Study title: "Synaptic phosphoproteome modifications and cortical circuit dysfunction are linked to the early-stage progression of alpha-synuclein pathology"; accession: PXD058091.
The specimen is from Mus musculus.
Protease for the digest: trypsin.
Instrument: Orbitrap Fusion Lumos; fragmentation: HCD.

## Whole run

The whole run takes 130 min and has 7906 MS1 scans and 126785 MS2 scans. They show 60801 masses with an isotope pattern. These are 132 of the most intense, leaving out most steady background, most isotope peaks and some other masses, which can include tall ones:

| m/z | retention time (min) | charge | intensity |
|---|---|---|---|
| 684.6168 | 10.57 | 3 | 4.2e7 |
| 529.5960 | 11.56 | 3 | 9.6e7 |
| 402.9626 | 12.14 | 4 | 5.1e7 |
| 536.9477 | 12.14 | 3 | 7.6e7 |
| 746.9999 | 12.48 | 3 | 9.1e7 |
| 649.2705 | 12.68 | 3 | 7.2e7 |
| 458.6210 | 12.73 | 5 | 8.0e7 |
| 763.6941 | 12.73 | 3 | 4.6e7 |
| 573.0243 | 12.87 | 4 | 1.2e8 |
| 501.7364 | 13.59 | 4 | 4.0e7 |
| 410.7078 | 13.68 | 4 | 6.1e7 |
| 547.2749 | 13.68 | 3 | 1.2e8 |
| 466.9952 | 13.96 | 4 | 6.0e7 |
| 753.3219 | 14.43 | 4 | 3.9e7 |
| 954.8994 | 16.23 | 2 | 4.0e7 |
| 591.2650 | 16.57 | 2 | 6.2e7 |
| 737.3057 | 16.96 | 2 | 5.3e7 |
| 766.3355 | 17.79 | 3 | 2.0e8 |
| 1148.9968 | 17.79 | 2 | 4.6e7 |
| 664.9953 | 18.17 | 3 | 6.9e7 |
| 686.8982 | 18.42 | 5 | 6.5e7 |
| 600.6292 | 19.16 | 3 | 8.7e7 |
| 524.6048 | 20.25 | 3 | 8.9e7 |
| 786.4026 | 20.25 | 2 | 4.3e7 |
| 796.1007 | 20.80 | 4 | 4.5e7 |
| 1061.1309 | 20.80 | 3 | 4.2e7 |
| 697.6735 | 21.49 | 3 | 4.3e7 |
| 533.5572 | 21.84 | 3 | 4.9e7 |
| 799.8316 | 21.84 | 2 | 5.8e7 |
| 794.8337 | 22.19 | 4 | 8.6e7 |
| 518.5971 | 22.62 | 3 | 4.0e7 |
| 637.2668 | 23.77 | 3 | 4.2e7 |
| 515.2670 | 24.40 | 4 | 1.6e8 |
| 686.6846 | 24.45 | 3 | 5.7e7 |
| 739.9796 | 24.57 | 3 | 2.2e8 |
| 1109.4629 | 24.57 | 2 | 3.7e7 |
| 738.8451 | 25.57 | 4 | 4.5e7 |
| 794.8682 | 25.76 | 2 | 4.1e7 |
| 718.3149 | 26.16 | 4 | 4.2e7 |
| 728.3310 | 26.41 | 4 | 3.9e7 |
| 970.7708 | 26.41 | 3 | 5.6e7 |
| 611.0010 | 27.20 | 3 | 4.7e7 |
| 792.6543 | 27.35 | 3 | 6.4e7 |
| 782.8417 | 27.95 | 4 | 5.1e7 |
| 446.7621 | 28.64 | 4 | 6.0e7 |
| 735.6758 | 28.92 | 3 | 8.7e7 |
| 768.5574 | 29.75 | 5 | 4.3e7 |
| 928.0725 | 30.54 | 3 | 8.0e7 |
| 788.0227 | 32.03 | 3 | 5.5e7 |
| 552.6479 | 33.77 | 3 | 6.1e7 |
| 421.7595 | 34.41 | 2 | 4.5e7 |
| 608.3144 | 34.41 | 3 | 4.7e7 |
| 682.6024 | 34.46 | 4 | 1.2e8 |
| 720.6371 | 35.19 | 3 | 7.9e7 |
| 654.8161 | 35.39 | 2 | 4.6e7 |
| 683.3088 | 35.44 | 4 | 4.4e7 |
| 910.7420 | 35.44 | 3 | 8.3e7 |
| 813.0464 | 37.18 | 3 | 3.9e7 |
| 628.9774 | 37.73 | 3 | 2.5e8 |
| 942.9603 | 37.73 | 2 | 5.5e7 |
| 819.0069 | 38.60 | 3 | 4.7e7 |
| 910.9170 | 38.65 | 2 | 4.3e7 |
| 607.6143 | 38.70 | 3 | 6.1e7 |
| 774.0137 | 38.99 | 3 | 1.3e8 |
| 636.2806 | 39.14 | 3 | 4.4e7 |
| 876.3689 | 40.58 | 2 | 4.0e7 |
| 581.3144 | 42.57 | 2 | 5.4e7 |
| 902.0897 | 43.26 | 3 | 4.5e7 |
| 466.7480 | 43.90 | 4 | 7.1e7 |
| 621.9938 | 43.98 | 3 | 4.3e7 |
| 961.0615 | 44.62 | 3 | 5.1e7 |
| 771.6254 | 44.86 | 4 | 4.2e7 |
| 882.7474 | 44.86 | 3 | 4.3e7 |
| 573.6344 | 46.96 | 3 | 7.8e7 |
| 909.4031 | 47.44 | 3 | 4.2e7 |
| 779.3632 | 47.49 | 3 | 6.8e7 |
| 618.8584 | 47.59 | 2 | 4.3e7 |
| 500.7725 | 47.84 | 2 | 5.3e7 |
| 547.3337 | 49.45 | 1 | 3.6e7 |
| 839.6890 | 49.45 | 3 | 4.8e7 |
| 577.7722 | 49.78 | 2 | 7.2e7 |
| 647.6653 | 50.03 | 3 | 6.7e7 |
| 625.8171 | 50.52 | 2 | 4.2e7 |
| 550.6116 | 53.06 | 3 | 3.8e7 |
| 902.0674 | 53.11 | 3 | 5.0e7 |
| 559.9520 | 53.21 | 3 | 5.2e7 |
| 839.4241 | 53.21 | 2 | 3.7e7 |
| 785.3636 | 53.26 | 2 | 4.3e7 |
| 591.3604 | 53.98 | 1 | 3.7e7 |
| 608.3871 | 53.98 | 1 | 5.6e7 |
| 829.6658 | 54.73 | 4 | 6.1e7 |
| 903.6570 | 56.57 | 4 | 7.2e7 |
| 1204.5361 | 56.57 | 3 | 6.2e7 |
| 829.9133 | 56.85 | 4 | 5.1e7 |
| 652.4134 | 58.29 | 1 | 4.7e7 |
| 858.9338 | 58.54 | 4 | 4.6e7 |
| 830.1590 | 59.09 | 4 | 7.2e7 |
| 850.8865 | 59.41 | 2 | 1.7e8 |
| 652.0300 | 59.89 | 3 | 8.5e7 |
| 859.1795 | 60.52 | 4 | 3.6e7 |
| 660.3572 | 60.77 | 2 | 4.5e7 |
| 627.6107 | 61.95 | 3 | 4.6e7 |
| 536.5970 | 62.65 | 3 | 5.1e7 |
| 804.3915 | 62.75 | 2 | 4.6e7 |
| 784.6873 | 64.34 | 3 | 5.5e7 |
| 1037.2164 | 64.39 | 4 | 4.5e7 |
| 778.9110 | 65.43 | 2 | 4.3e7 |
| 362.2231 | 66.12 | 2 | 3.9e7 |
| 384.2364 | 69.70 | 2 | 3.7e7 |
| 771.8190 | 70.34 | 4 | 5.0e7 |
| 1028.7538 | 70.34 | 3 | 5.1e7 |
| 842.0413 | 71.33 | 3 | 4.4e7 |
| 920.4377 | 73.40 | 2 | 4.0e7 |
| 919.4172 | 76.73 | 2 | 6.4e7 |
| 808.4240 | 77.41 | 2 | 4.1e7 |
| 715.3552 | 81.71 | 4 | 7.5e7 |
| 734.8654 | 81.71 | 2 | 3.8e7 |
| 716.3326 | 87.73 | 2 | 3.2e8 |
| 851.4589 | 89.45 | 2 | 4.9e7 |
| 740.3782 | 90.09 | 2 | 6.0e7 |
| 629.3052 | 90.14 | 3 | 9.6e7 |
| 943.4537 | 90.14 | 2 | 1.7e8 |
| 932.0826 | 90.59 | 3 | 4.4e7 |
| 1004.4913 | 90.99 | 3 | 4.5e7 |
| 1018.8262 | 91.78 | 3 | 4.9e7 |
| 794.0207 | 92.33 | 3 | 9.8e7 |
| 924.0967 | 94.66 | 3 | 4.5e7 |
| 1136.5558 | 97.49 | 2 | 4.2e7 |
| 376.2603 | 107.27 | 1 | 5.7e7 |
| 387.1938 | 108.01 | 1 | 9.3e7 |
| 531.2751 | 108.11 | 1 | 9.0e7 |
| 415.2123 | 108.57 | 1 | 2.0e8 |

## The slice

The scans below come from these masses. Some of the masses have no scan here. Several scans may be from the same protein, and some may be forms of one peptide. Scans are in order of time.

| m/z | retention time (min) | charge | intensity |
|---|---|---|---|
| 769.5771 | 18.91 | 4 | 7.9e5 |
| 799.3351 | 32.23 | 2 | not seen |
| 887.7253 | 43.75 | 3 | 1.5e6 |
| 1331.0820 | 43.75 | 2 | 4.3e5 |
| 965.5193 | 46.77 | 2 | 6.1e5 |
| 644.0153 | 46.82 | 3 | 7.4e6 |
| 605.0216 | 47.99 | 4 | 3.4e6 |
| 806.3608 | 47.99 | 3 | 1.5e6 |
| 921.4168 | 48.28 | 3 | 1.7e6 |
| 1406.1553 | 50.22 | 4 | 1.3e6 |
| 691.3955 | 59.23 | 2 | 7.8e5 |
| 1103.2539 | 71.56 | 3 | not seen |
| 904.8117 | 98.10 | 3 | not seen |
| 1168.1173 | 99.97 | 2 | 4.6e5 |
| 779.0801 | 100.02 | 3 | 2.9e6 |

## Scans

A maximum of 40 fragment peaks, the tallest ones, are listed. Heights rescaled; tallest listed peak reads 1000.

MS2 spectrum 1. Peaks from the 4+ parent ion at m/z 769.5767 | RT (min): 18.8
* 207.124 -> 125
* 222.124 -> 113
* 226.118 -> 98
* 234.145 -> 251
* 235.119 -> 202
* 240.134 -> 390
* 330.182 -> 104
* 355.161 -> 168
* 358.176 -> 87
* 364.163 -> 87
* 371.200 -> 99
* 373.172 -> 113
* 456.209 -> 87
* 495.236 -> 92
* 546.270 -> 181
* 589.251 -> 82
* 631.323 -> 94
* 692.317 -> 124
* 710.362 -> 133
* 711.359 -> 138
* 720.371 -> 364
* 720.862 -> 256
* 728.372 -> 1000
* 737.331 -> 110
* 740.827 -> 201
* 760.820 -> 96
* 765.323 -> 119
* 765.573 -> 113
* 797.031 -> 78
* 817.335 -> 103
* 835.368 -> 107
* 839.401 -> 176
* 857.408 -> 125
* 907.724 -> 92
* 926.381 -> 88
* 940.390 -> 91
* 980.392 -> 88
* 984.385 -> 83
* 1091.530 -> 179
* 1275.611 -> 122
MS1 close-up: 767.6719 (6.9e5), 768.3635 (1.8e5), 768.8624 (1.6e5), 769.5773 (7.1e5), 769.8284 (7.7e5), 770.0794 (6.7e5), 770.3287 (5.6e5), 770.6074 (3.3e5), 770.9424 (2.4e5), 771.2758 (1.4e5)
Peak identities: 234.15 -> y2, 371.20 -> y3, 631.32 -> y5, 728.37 -> y6, 857.41 -> y7, 1091.53 -> y9, 546.27 -> y9(2+), 1275.61 -> y11, 692.32 -> y18(3+), 373.17 -> b3, 589.25 -> b5, 710.36 -> y6-H2O, 839.40 -> y7-H2O, 240.13 -> b2-H2O, 355.16 -> b3-H2O, 456.21 -> b4-H2O, 817.34 -> b8-NH3, 984.39 -> b18-NH3(2+), 765.32 -> precursor-NH3(4+), 207.12 -> int(PH-CO), 226.12 -> int(QP), 235.12 -> int(PH), 358.18 -> int(PPY), 364.16 -> int(PHE), 495.24 -> int(PPYH), 765.57 -> precursor-NH3(4+) iso1
Ranking:
  EKDTDSTGS[Phospho]PDRDGMQPSPHEPPYHSK (confidence 60%)
  EKDTDS[Phospho]TGSPDRDGMQPSPHEPPYHSK (confidence 15%)
  EKDTDST[Phospho]GSPDRDGMQPSPHEPPYHSK (confidence 10%)
  something unlisted (confidence 15%)
The site of the modification is ambiguous.
From: SH3-containing GRB2-like protein 3-interacting protein 1 (Sgip1, Q8VD37)

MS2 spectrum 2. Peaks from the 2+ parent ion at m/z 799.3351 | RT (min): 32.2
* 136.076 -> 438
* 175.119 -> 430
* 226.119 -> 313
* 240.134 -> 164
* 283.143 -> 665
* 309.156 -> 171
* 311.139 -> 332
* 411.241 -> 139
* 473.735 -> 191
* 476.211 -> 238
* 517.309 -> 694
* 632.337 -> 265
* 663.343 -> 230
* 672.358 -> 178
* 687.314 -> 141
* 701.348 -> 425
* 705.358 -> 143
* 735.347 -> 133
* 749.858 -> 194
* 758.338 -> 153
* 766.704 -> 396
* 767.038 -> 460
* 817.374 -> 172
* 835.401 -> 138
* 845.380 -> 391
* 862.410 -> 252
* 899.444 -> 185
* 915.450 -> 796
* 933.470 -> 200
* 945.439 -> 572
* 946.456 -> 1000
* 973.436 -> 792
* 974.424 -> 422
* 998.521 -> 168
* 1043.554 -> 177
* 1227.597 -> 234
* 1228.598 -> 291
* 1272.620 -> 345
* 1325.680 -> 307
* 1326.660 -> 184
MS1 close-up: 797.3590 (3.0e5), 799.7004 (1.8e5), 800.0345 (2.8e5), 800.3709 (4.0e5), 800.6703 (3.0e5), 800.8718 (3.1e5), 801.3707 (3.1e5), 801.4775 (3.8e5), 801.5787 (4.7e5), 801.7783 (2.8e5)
Peak identities: no ion series assigned
Ranking: no confident match

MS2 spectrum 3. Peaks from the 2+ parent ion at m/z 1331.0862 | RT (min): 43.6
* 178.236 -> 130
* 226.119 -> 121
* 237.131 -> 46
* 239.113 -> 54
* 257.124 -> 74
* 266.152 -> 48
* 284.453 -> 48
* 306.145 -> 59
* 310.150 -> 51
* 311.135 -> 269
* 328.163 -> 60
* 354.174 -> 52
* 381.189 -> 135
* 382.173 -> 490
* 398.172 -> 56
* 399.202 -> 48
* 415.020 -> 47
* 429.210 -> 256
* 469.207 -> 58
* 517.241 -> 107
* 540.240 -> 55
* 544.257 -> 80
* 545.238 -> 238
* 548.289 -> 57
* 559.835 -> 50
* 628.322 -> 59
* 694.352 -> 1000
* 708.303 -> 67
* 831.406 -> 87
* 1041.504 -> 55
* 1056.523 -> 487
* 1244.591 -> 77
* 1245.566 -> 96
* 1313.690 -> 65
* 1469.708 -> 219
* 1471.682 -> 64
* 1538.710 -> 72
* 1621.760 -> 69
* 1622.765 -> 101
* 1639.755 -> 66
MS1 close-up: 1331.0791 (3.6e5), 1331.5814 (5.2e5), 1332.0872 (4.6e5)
Peak identities: 429.21 -> y4, 694.35 -> y7, 831.41 -> y8, 1056.52 -> y10, 1244.59 -> y12, 1469.71 -> y14, 257.12 -> b2, 328.16 -> b3, 399.20 -> b4, 1538.71 -> y15-H3PO4, 1639.76 -> y16-H3PO4, 239.11 -> b2-H2O, 310.15 -> b3-H2O, 311.14 -> b3-NH3, 381.19 -> b4-H2O, 382.17 -> b4-NH3, 544.26 -> b5-H2O, 545.24 -> b5-NH3, 708.30 -> b6-NH3, 226.12 -> int(PQ), 266.15 -> int(PPA), 306.15 -> int(AAY), 398.17 -> int(AYY), 469.21 -> int(AAYY), 628.32 -> int(PQHPPA)
Ranking:
  QQAAYYAQTS[Phospho]PQGMPQHPPAPQGQ (confidence 85%)
  something unlisted (confidence 15%)
From: Far upstream element-binding protein 1 (Fubp1, A0A0G2JGW9)

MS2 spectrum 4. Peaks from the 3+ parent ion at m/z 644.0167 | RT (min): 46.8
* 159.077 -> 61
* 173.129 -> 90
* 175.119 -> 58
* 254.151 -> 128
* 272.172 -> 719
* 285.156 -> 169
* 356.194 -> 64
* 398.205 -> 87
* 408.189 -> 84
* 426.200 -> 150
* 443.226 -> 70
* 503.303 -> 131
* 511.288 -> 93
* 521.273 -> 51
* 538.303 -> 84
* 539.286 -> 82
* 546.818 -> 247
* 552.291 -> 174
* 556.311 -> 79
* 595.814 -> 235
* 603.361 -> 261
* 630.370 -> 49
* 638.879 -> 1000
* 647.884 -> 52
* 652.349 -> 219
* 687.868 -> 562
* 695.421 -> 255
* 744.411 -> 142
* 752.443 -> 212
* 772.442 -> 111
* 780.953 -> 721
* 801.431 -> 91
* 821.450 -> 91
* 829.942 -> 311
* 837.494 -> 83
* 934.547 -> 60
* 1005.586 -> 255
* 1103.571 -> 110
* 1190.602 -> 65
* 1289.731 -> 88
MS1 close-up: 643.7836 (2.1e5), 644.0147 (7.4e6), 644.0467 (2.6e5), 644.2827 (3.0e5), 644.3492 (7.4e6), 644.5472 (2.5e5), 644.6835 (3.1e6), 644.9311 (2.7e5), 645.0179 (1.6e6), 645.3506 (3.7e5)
Peak identities: 175.12 -> y1, 272.17 -> y2, 1103.57 -> y9, 552.29 -> y9(2+), 1190.60 -> y10, 652.35 -> y11(2+), 687.87 -> y12(2+), 744.41 -> y13(2+), 801.43 -> y14(2+), 159.08 -> b2, 443.23 -> b5, 556.31 -> b6, 829.94 -> b16(2+), 503.30 -> y9-H3PO4(2+), 546.82 -> y10-H3PO4(2+), 603.36 -> y11-H3PO4(2+), 638.88 -> y12-H3PO4(2+), 695.42 -> y13-H3PO4(2+), 752.44 -> y14-H3PO4(2+), 837.49 -> y16-H3PO4(2+), 254.15 -> b3-H2O, 426.20 -> b5-NH3, 538.30 -> b6-H2O, 539.29 -> b6-NH3, 780.95 -> b16-H3PO4(2+), 285.16 -> int(IGN), 356.19 -> int(GNIA)
Ranking:
  ASIGNIALSPSPVRKS[Phospho]PR (confidence 85%)
  ASIGNIALSPS[Phospho]PVRKSPR (confidence 15%)
The site of the modification is ambiguous.
From: SH3-containing GRB2-like protein 3-interacting protein 1 (Sgip1, Q8VD37)

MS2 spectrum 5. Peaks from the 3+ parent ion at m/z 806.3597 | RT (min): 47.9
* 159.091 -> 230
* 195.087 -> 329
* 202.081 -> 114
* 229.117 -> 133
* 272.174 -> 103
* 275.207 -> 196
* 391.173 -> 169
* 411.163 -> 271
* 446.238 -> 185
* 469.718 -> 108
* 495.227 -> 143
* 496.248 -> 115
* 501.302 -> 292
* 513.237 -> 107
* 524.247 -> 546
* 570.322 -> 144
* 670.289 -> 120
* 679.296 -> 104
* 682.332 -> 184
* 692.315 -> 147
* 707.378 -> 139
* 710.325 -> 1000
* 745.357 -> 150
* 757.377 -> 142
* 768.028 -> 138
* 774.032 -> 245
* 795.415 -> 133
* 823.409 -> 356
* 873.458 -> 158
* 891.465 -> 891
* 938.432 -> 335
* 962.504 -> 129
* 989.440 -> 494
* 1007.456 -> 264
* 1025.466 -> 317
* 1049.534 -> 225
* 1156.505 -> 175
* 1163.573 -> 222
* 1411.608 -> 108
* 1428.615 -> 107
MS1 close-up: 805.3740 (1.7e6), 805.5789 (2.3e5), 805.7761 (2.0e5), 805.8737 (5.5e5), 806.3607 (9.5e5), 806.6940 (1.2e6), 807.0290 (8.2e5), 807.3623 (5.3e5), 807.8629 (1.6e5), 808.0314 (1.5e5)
Peak identities: 275.21 -> y2, 501.30 -> y4, 989.44 -> y8, 495.23 -> y8(2+), 195.09 -> b2, 411.16 -> b4, 524.25 -> b5, 710.33 -> b6, 823.41 -> b7, 938.43 -> b8, 469.72 -> b8(2+), 1025.47 -> b9, 513.24 -> b9(2+), 1156.51 -> b10, 679.30 -> b12(2+), 1428.62 -> b13, 570.32 -> y5-H3PO4, 707.38 -> y6-H3PO4, 891.47 -> y8-H3PO4, 446.24 -> y8-H3PO4(2+), 962.50 -> y9-H3PO4, 1049.53 -> y10-H3PO4, 1163.57 -> y11-H3PO4, 692.32 -> b6-H2O, 1007.46 -> b9-H2O, 670.29 -> b12-H2O(2+), 496.25 -> a5, 682.33 -> a6, 795.42 -> a7, 202.08 -> int(NS), 229.12 -> int(DL), 159.09 -> imm. W
Ranking:
  HGTDLWIDSMNSAPSHS[Phospho]PEKK (confidence 99%)
From: ADP-ribosylation factor GTPase-activating protein 2 (Arfgap2, Q99K28)

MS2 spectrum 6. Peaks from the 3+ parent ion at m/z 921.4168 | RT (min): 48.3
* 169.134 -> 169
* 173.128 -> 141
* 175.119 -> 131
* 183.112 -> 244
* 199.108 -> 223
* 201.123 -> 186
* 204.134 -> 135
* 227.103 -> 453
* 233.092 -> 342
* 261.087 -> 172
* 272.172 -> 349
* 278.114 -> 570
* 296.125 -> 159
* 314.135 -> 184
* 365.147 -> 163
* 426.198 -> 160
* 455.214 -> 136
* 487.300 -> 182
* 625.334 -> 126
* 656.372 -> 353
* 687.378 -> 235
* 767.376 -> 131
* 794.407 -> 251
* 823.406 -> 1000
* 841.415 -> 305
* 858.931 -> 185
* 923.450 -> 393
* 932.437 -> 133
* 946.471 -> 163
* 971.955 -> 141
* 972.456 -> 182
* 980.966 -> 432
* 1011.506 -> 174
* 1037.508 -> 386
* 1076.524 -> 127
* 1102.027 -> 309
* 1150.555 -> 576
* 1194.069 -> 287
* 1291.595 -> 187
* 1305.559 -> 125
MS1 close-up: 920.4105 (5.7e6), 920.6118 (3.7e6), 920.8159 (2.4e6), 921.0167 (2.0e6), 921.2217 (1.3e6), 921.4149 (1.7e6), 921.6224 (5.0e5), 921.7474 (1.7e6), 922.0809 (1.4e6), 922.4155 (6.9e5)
Peak identities: 204.13 -> y2, 972.46 -> y17(2+), 278.11 -> b2, 365.15 -> b3, 656.37 -> y7-H3PO4, 1011.51 -> y10-H3PO4, 794.41 -> y15-H3PO4(2+), 858.93 -> y16-H3PO4(2+), 923.45 -> y17-H3PO4(2+), 980.97 -> y18-H3PO4(2+), 1037.51 -> y19-H3PO4(2+), 1102.03 -> y20-H3PO4(2+), 1150.56 -> y21-H3PO4(2+), 1194.07 -> y22-H3PO4(2+), 261.09 -> b2-NH3, 173.13 -> int(SI-CO), 183.11 -> int(SI-H2O), 199.11 -> int(PE-CO), 201.12 -> int(SI), 227.10 -> int(PE), 296.13 -> int(SPE-H2O), 314.14 -> int(SPE), 455.21 -> int(PELD)
Ranking:
  YNSPELDEEGYSIRPEEPGS[Phospho]TKGK (confidence 55%)
  YNSPELDEEGYSIRPEEPGST[Phospho]KGK (confidence 35%)
The site of the modification is ambiguous.
From: SH3-containing GRB2-like protein 3-interacting protein 1 (Sgip1, Q8VD37)

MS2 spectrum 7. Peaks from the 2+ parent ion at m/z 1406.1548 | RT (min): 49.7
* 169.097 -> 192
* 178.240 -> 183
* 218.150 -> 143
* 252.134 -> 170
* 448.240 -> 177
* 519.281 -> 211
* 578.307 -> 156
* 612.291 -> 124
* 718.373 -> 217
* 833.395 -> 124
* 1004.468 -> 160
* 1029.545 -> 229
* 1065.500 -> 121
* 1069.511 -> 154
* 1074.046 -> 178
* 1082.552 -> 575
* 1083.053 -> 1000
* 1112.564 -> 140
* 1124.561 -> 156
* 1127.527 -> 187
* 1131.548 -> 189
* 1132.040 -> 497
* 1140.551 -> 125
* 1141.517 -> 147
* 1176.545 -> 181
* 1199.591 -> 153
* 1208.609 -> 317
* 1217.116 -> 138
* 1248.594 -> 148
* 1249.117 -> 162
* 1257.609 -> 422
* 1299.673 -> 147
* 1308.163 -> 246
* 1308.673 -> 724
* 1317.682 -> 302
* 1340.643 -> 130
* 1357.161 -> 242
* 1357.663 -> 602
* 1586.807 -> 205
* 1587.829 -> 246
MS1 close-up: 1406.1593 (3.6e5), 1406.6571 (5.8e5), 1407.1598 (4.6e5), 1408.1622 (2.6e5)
Peak identities: 218.15 -> y2, 448.24 -> y4, 519.28 -> y5, 718.37 -> y7, 833.40 -> y8, 1004.47 -> y10, 1176.55 -> y12, 1586.81 -> y16, 1131.55 -> y22(2+), 1257.61 -> y13-H2O, 1082.55 -> y22-H3PO4(2+), 1217.12 -> y25-H3PO4(2+), 1127.53 -> b11-H3PO4, 1248.59 -> b25-H3PO4(2+), 1357.16 -> precursor-H3PO4(2+), 1083.05 -> y22-H3PO4(2+) iso1, 1357.66 -> precursor-H3PO4(2+) iso1
Ranking:
  T[Phospho]VPATPPRTGS[Phospho]PLTVATGNDQAATEAK (confidence 70%)
  TVPAT[Phospho]PPRTGS[Phospho]PLTVATGNDQAATEAK (confidence 15%)
  T[Phospho]VPATPPRT[Phospho]GSPLTVATGNDQAATEAK (confidence 5%)
The site of the modification is ambiguous.
From: SH3-containing GRB2-like protein 3-interacting protein 1 (Sgip1, Q8VD37)

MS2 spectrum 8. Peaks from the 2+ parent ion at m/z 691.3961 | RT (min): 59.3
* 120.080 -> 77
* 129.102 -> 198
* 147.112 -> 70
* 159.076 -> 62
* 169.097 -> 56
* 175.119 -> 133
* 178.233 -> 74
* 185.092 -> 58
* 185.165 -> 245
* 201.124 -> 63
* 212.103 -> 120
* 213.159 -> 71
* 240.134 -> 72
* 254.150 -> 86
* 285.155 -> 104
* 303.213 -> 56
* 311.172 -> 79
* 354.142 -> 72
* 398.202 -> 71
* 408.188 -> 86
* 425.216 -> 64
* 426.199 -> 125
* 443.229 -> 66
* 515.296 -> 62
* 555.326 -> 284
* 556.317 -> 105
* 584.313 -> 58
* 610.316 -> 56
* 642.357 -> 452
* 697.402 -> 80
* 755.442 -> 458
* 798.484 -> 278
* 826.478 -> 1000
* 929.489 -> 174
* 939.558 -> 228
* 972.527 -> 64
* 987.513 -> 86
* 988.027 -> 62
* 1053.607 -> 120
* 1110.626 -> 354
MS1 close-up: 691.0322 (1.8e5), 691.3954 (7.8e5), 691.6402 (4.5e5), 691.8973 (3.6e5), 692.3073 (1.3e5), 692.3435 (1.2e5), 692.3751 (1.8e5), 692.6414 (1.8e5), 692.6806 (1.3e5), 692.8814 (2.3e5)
Relative to scan 4, this peptide measures about 548.25 Da lighter. Recurring here: that scan's b2, b5 and y1. Shifted by that mass: scan 4's y9 to 555.33 (y5 here), y10 to 642.36 (y6 here).
Peak identities: 175.12 -> y1, 555.33 -> y5, 642.36 -> y6, 755.44 -> y7, 826.48 -> y8, 939.56 -> y9, 1053.61 -> y10, 1110.63 -> y11, 159.08 -> b2, 443.23 -> b5, 254.15 -> b3-H2O, 311.17 -> b4-H2O, 425.22 -> b5-H2O, 426.20 -> b5-NH3, 610.32 -> b7-NH3, 185.09 -> int(SP), 201.12 -> int(SI), 285.16 -> int(IGN)
Ranking:
  ASIGNIALSPSPVR (confidence 99%)
From: SH3-containing GRB2-like protein 3-interacting protein 1 (Sgip1, Q8VD37)

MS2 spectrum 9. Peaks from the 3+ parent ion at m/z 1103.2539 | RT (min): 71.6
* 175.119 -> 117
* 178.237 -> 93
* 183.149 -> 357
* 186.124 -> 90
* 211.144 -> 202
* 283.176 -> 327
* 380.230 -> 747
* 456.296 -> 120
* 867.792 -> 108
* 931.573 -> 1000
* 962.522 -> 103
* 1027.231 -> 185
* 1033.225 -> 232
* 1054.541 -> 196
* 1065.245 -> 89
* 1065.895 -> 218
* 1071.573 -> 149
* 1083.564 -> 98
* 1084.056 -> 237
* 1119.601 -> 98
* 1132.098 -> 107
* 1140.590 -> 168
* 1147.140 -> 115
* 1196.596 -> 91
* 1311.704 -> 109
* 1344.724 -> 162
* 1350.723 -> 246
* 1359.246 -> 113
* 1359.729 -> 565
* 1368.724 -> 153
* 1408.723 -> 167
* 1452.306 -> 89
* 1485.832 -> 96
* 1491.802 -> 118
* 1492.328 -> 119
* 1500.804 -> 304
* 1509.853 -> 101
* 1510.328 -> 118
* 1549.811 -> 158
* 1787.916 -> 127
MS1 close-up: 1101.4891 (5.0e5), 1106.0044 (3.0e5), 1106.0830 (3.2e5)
Peak identities: 175.12 -> y1, 456.30 -> y4, 931.57 -> y9, 1500.80 -> y29(2+), 211.14 -> b2, 1311.70 -> y13-H3PO4, 1359.25 -> y27-H3PO4(2+), 183.15 -> a2, 283.18 -> int(PGK), 380.23 -> int(PPGK)
Ranking:
  LPPGKPGVGDVSRPFSPPIHSSS[Phospho]PPPIAPLAR (confidence 35%)
  LPPGKPGVGDVSRPFSPPIHS[Phospho]SSPPPIAPLAR (confidence 15%)
  LPPGKPGVGDVSRPFSPPIHSS[Phospho]SPPPIAPLAR (confidence 10%)
  something unlisted (confidence 40%)
The site of the modification is ambiguous.
From: SH3-containing GRB2-like protein 3-interacting protein 1 (Sgip1, Q8VD37), if the peptide is right

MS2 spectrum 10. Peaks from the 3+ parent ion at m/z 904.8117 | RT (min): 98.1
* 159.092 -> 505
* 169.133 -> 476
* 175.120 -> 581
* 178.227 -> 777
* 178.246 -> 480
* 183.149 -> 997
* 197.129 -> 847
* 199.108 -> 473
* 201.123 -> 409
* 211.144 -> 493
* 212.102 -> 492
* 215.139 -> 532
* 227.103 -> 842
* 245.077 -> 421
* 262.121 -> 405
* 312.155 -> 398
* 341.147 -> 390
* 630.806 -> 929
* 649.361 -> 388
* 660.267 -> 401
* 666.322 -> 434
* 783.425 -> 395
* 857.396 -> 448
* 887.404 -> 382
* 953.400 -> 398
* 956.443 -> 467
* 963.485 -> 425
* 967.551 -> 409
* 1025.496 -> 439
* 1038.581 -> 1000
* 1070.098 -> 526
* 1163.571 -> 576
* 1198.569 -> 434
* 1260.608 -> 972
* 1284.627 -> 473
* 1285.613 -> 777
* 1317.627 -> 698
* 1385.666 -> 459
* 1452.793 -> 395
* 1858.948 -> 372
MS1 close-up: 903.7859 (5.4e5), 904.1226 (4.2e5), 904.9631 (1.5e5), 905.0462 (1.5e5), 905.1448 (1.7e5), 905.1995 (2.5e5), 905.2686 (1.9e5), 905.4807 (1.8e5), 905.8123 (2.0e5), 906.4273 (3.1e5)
Peak identities: 666.32 -> y5, 1163.57 -> y10, 1260.61 -> y11, 630.81 -> y11(2+), 1317.63 -> y12, 1858.95 -> y17, 783.43 -> b7, 967.55 -> b9, 1038.58 -> b10, 1452.79 -> b14
Ranking:
  KPLDDTLALAPLFGPPLESAFDEQK (confidence 90%)
From: SH3-containing GRB2-like protein 3-interacting protein 1 (Sgip1, Q8VD37)

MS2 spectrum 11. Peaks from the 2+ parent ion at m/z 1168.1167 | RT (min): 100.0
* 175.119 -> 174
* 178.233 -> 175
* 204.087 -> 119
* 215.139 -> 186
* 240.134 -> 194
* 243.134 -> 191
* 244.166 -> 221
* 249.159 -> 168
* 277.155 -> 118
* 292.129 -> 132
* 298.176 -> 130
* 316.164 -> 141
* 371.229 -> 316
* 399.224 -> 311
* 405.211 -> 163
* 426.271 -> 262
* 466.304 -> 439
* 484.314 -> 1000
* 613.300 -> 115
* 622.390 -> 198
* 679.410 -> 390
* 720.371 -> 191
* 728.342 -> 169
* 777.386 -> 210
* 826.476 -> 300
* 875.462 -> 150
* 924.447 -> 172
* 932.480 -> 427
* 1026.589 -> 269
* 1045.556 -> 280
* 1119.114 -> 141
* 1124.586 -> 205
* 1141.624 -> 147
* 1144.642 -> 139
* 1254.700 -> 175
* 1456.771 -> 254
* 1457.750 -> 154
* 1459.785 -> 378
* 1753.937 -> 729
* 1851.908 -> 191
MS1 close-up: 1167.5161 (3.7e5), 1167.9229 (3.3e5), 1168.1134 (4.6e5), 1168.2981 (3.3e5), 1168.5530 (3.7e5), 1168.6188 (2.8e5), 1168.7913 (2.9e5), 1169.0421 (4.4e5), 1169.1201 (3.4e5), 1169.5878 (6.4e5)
Peak identities: 244.17 -> y2, 720.37 -> y6, 777.39 -> y7, 1124.59 -> y10, 1851.91 -> y17, 243.13 -> b2, 371.23 -> b3, 484.31 -> b4, 426.27 -> y4-H3PO4, 622.39 -> y6-H3PO4, 679.41 -> y7-H3PO4, 826.48 -> y8-H3PO4, 1026.59 -> y10-H3PO4, 1141.62 -> y11-H3PO4, 1254.70 -> y12-H3PO4, 1456.77 -> y14-H3PO4, 1753.94 -> y17-H3PO4, 466.30 -> b4-H2O, 215.14 -> a2, 1119.11 -> precursor-H3PO4(2+), 298.18 -> int(LPS), 405.21 -> int(SIFG)
Ranking:
  IEKLPSISDLDSIFGPVLS[Phospho]PK (confidence 99%)
From: SH3-containing GRB2-like protein 3-interacting protein 1 (Sgip1, Q8VD37)

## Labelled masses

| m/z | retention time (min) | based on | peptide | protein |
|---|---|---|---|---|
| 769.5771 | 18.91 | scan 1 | EKDTDSTGS[Phospho]PDRDGMQPSPHEPPYHSK (site uncertain) | Sgip1 |
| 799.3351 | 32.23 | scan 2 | unassigned | - |
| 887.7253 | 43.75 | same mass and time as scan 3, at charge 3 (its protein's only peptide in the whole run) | QQAAYYAQTS[Phospho]PQGMPQHPPAPQGQ | Fubp1 (rests on one peptide) |
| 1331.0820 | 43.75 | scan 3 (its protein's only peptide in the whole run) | QQAAYYAQTS[Phospho]PQGMPQHPPAPQGQ | Fubp1 (rests on one peptide) |
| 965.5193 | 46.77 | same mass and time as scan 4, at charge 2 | ASIGNIALSPSPVRKS[Phospho]PR (site uncertain) | Sgip1 |
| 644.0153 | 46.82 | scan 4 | ASIGNIALSPSPVRKS[Phospho]PR (site uncertain) | Sgip1 |
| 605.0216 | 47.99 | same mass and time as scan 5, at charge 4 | HGTDLWIDSMNSAPSHS[Phospho]PEKK | Arfgap2 |
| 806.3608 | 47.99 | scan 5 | HGTDLWIDSMNSAPSHS[Phospho]PEKK | Arfgap2 |
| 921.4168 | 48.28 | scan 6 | YNSPELDEEGYSIRPEEPGS[Phospho]TKGK (site uncertain) | Sgip1 |
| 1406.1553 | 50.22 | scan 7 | T[Phospho]VPATPPRTGS[Phospho]PLTVATGNDQAATEAK (site uncertain) | Sgip1 |
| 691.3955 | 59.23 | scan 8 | ASIGNIALSPSPVR | Sgip1 |
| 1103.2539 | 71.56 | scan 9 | LPPGKPGVGDVSRPFSPPIHSSS[Phospho]PPPIAPLAR (only a guess) | Sgip1, if the peptide is right |
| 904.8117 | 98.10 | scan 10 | KPLDDTLALAPLFGPPLESAFDEQK | Sgip1 |
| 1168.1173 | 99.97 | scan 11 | IEKLPSISDLDSIFGPVLS[Phospho]PK | Sgip1 |
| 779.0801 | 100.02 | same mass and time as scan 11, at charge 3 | IEKLPSISDLDSIFGPVLS[Phospho]PK | Sgip1 |

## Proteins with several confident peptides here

- Scans 1, 4, 6, 7, 8, 10 and 11: 7 peptides of SH3-containing GRB2-like protein 3-interacting protein 1 (Sgip1, Q8VD37). These scans cover residues 19-45, 76-99, 141-158, 189-213 and 255-302 of its 806 residues. Scan 9 may belong here too.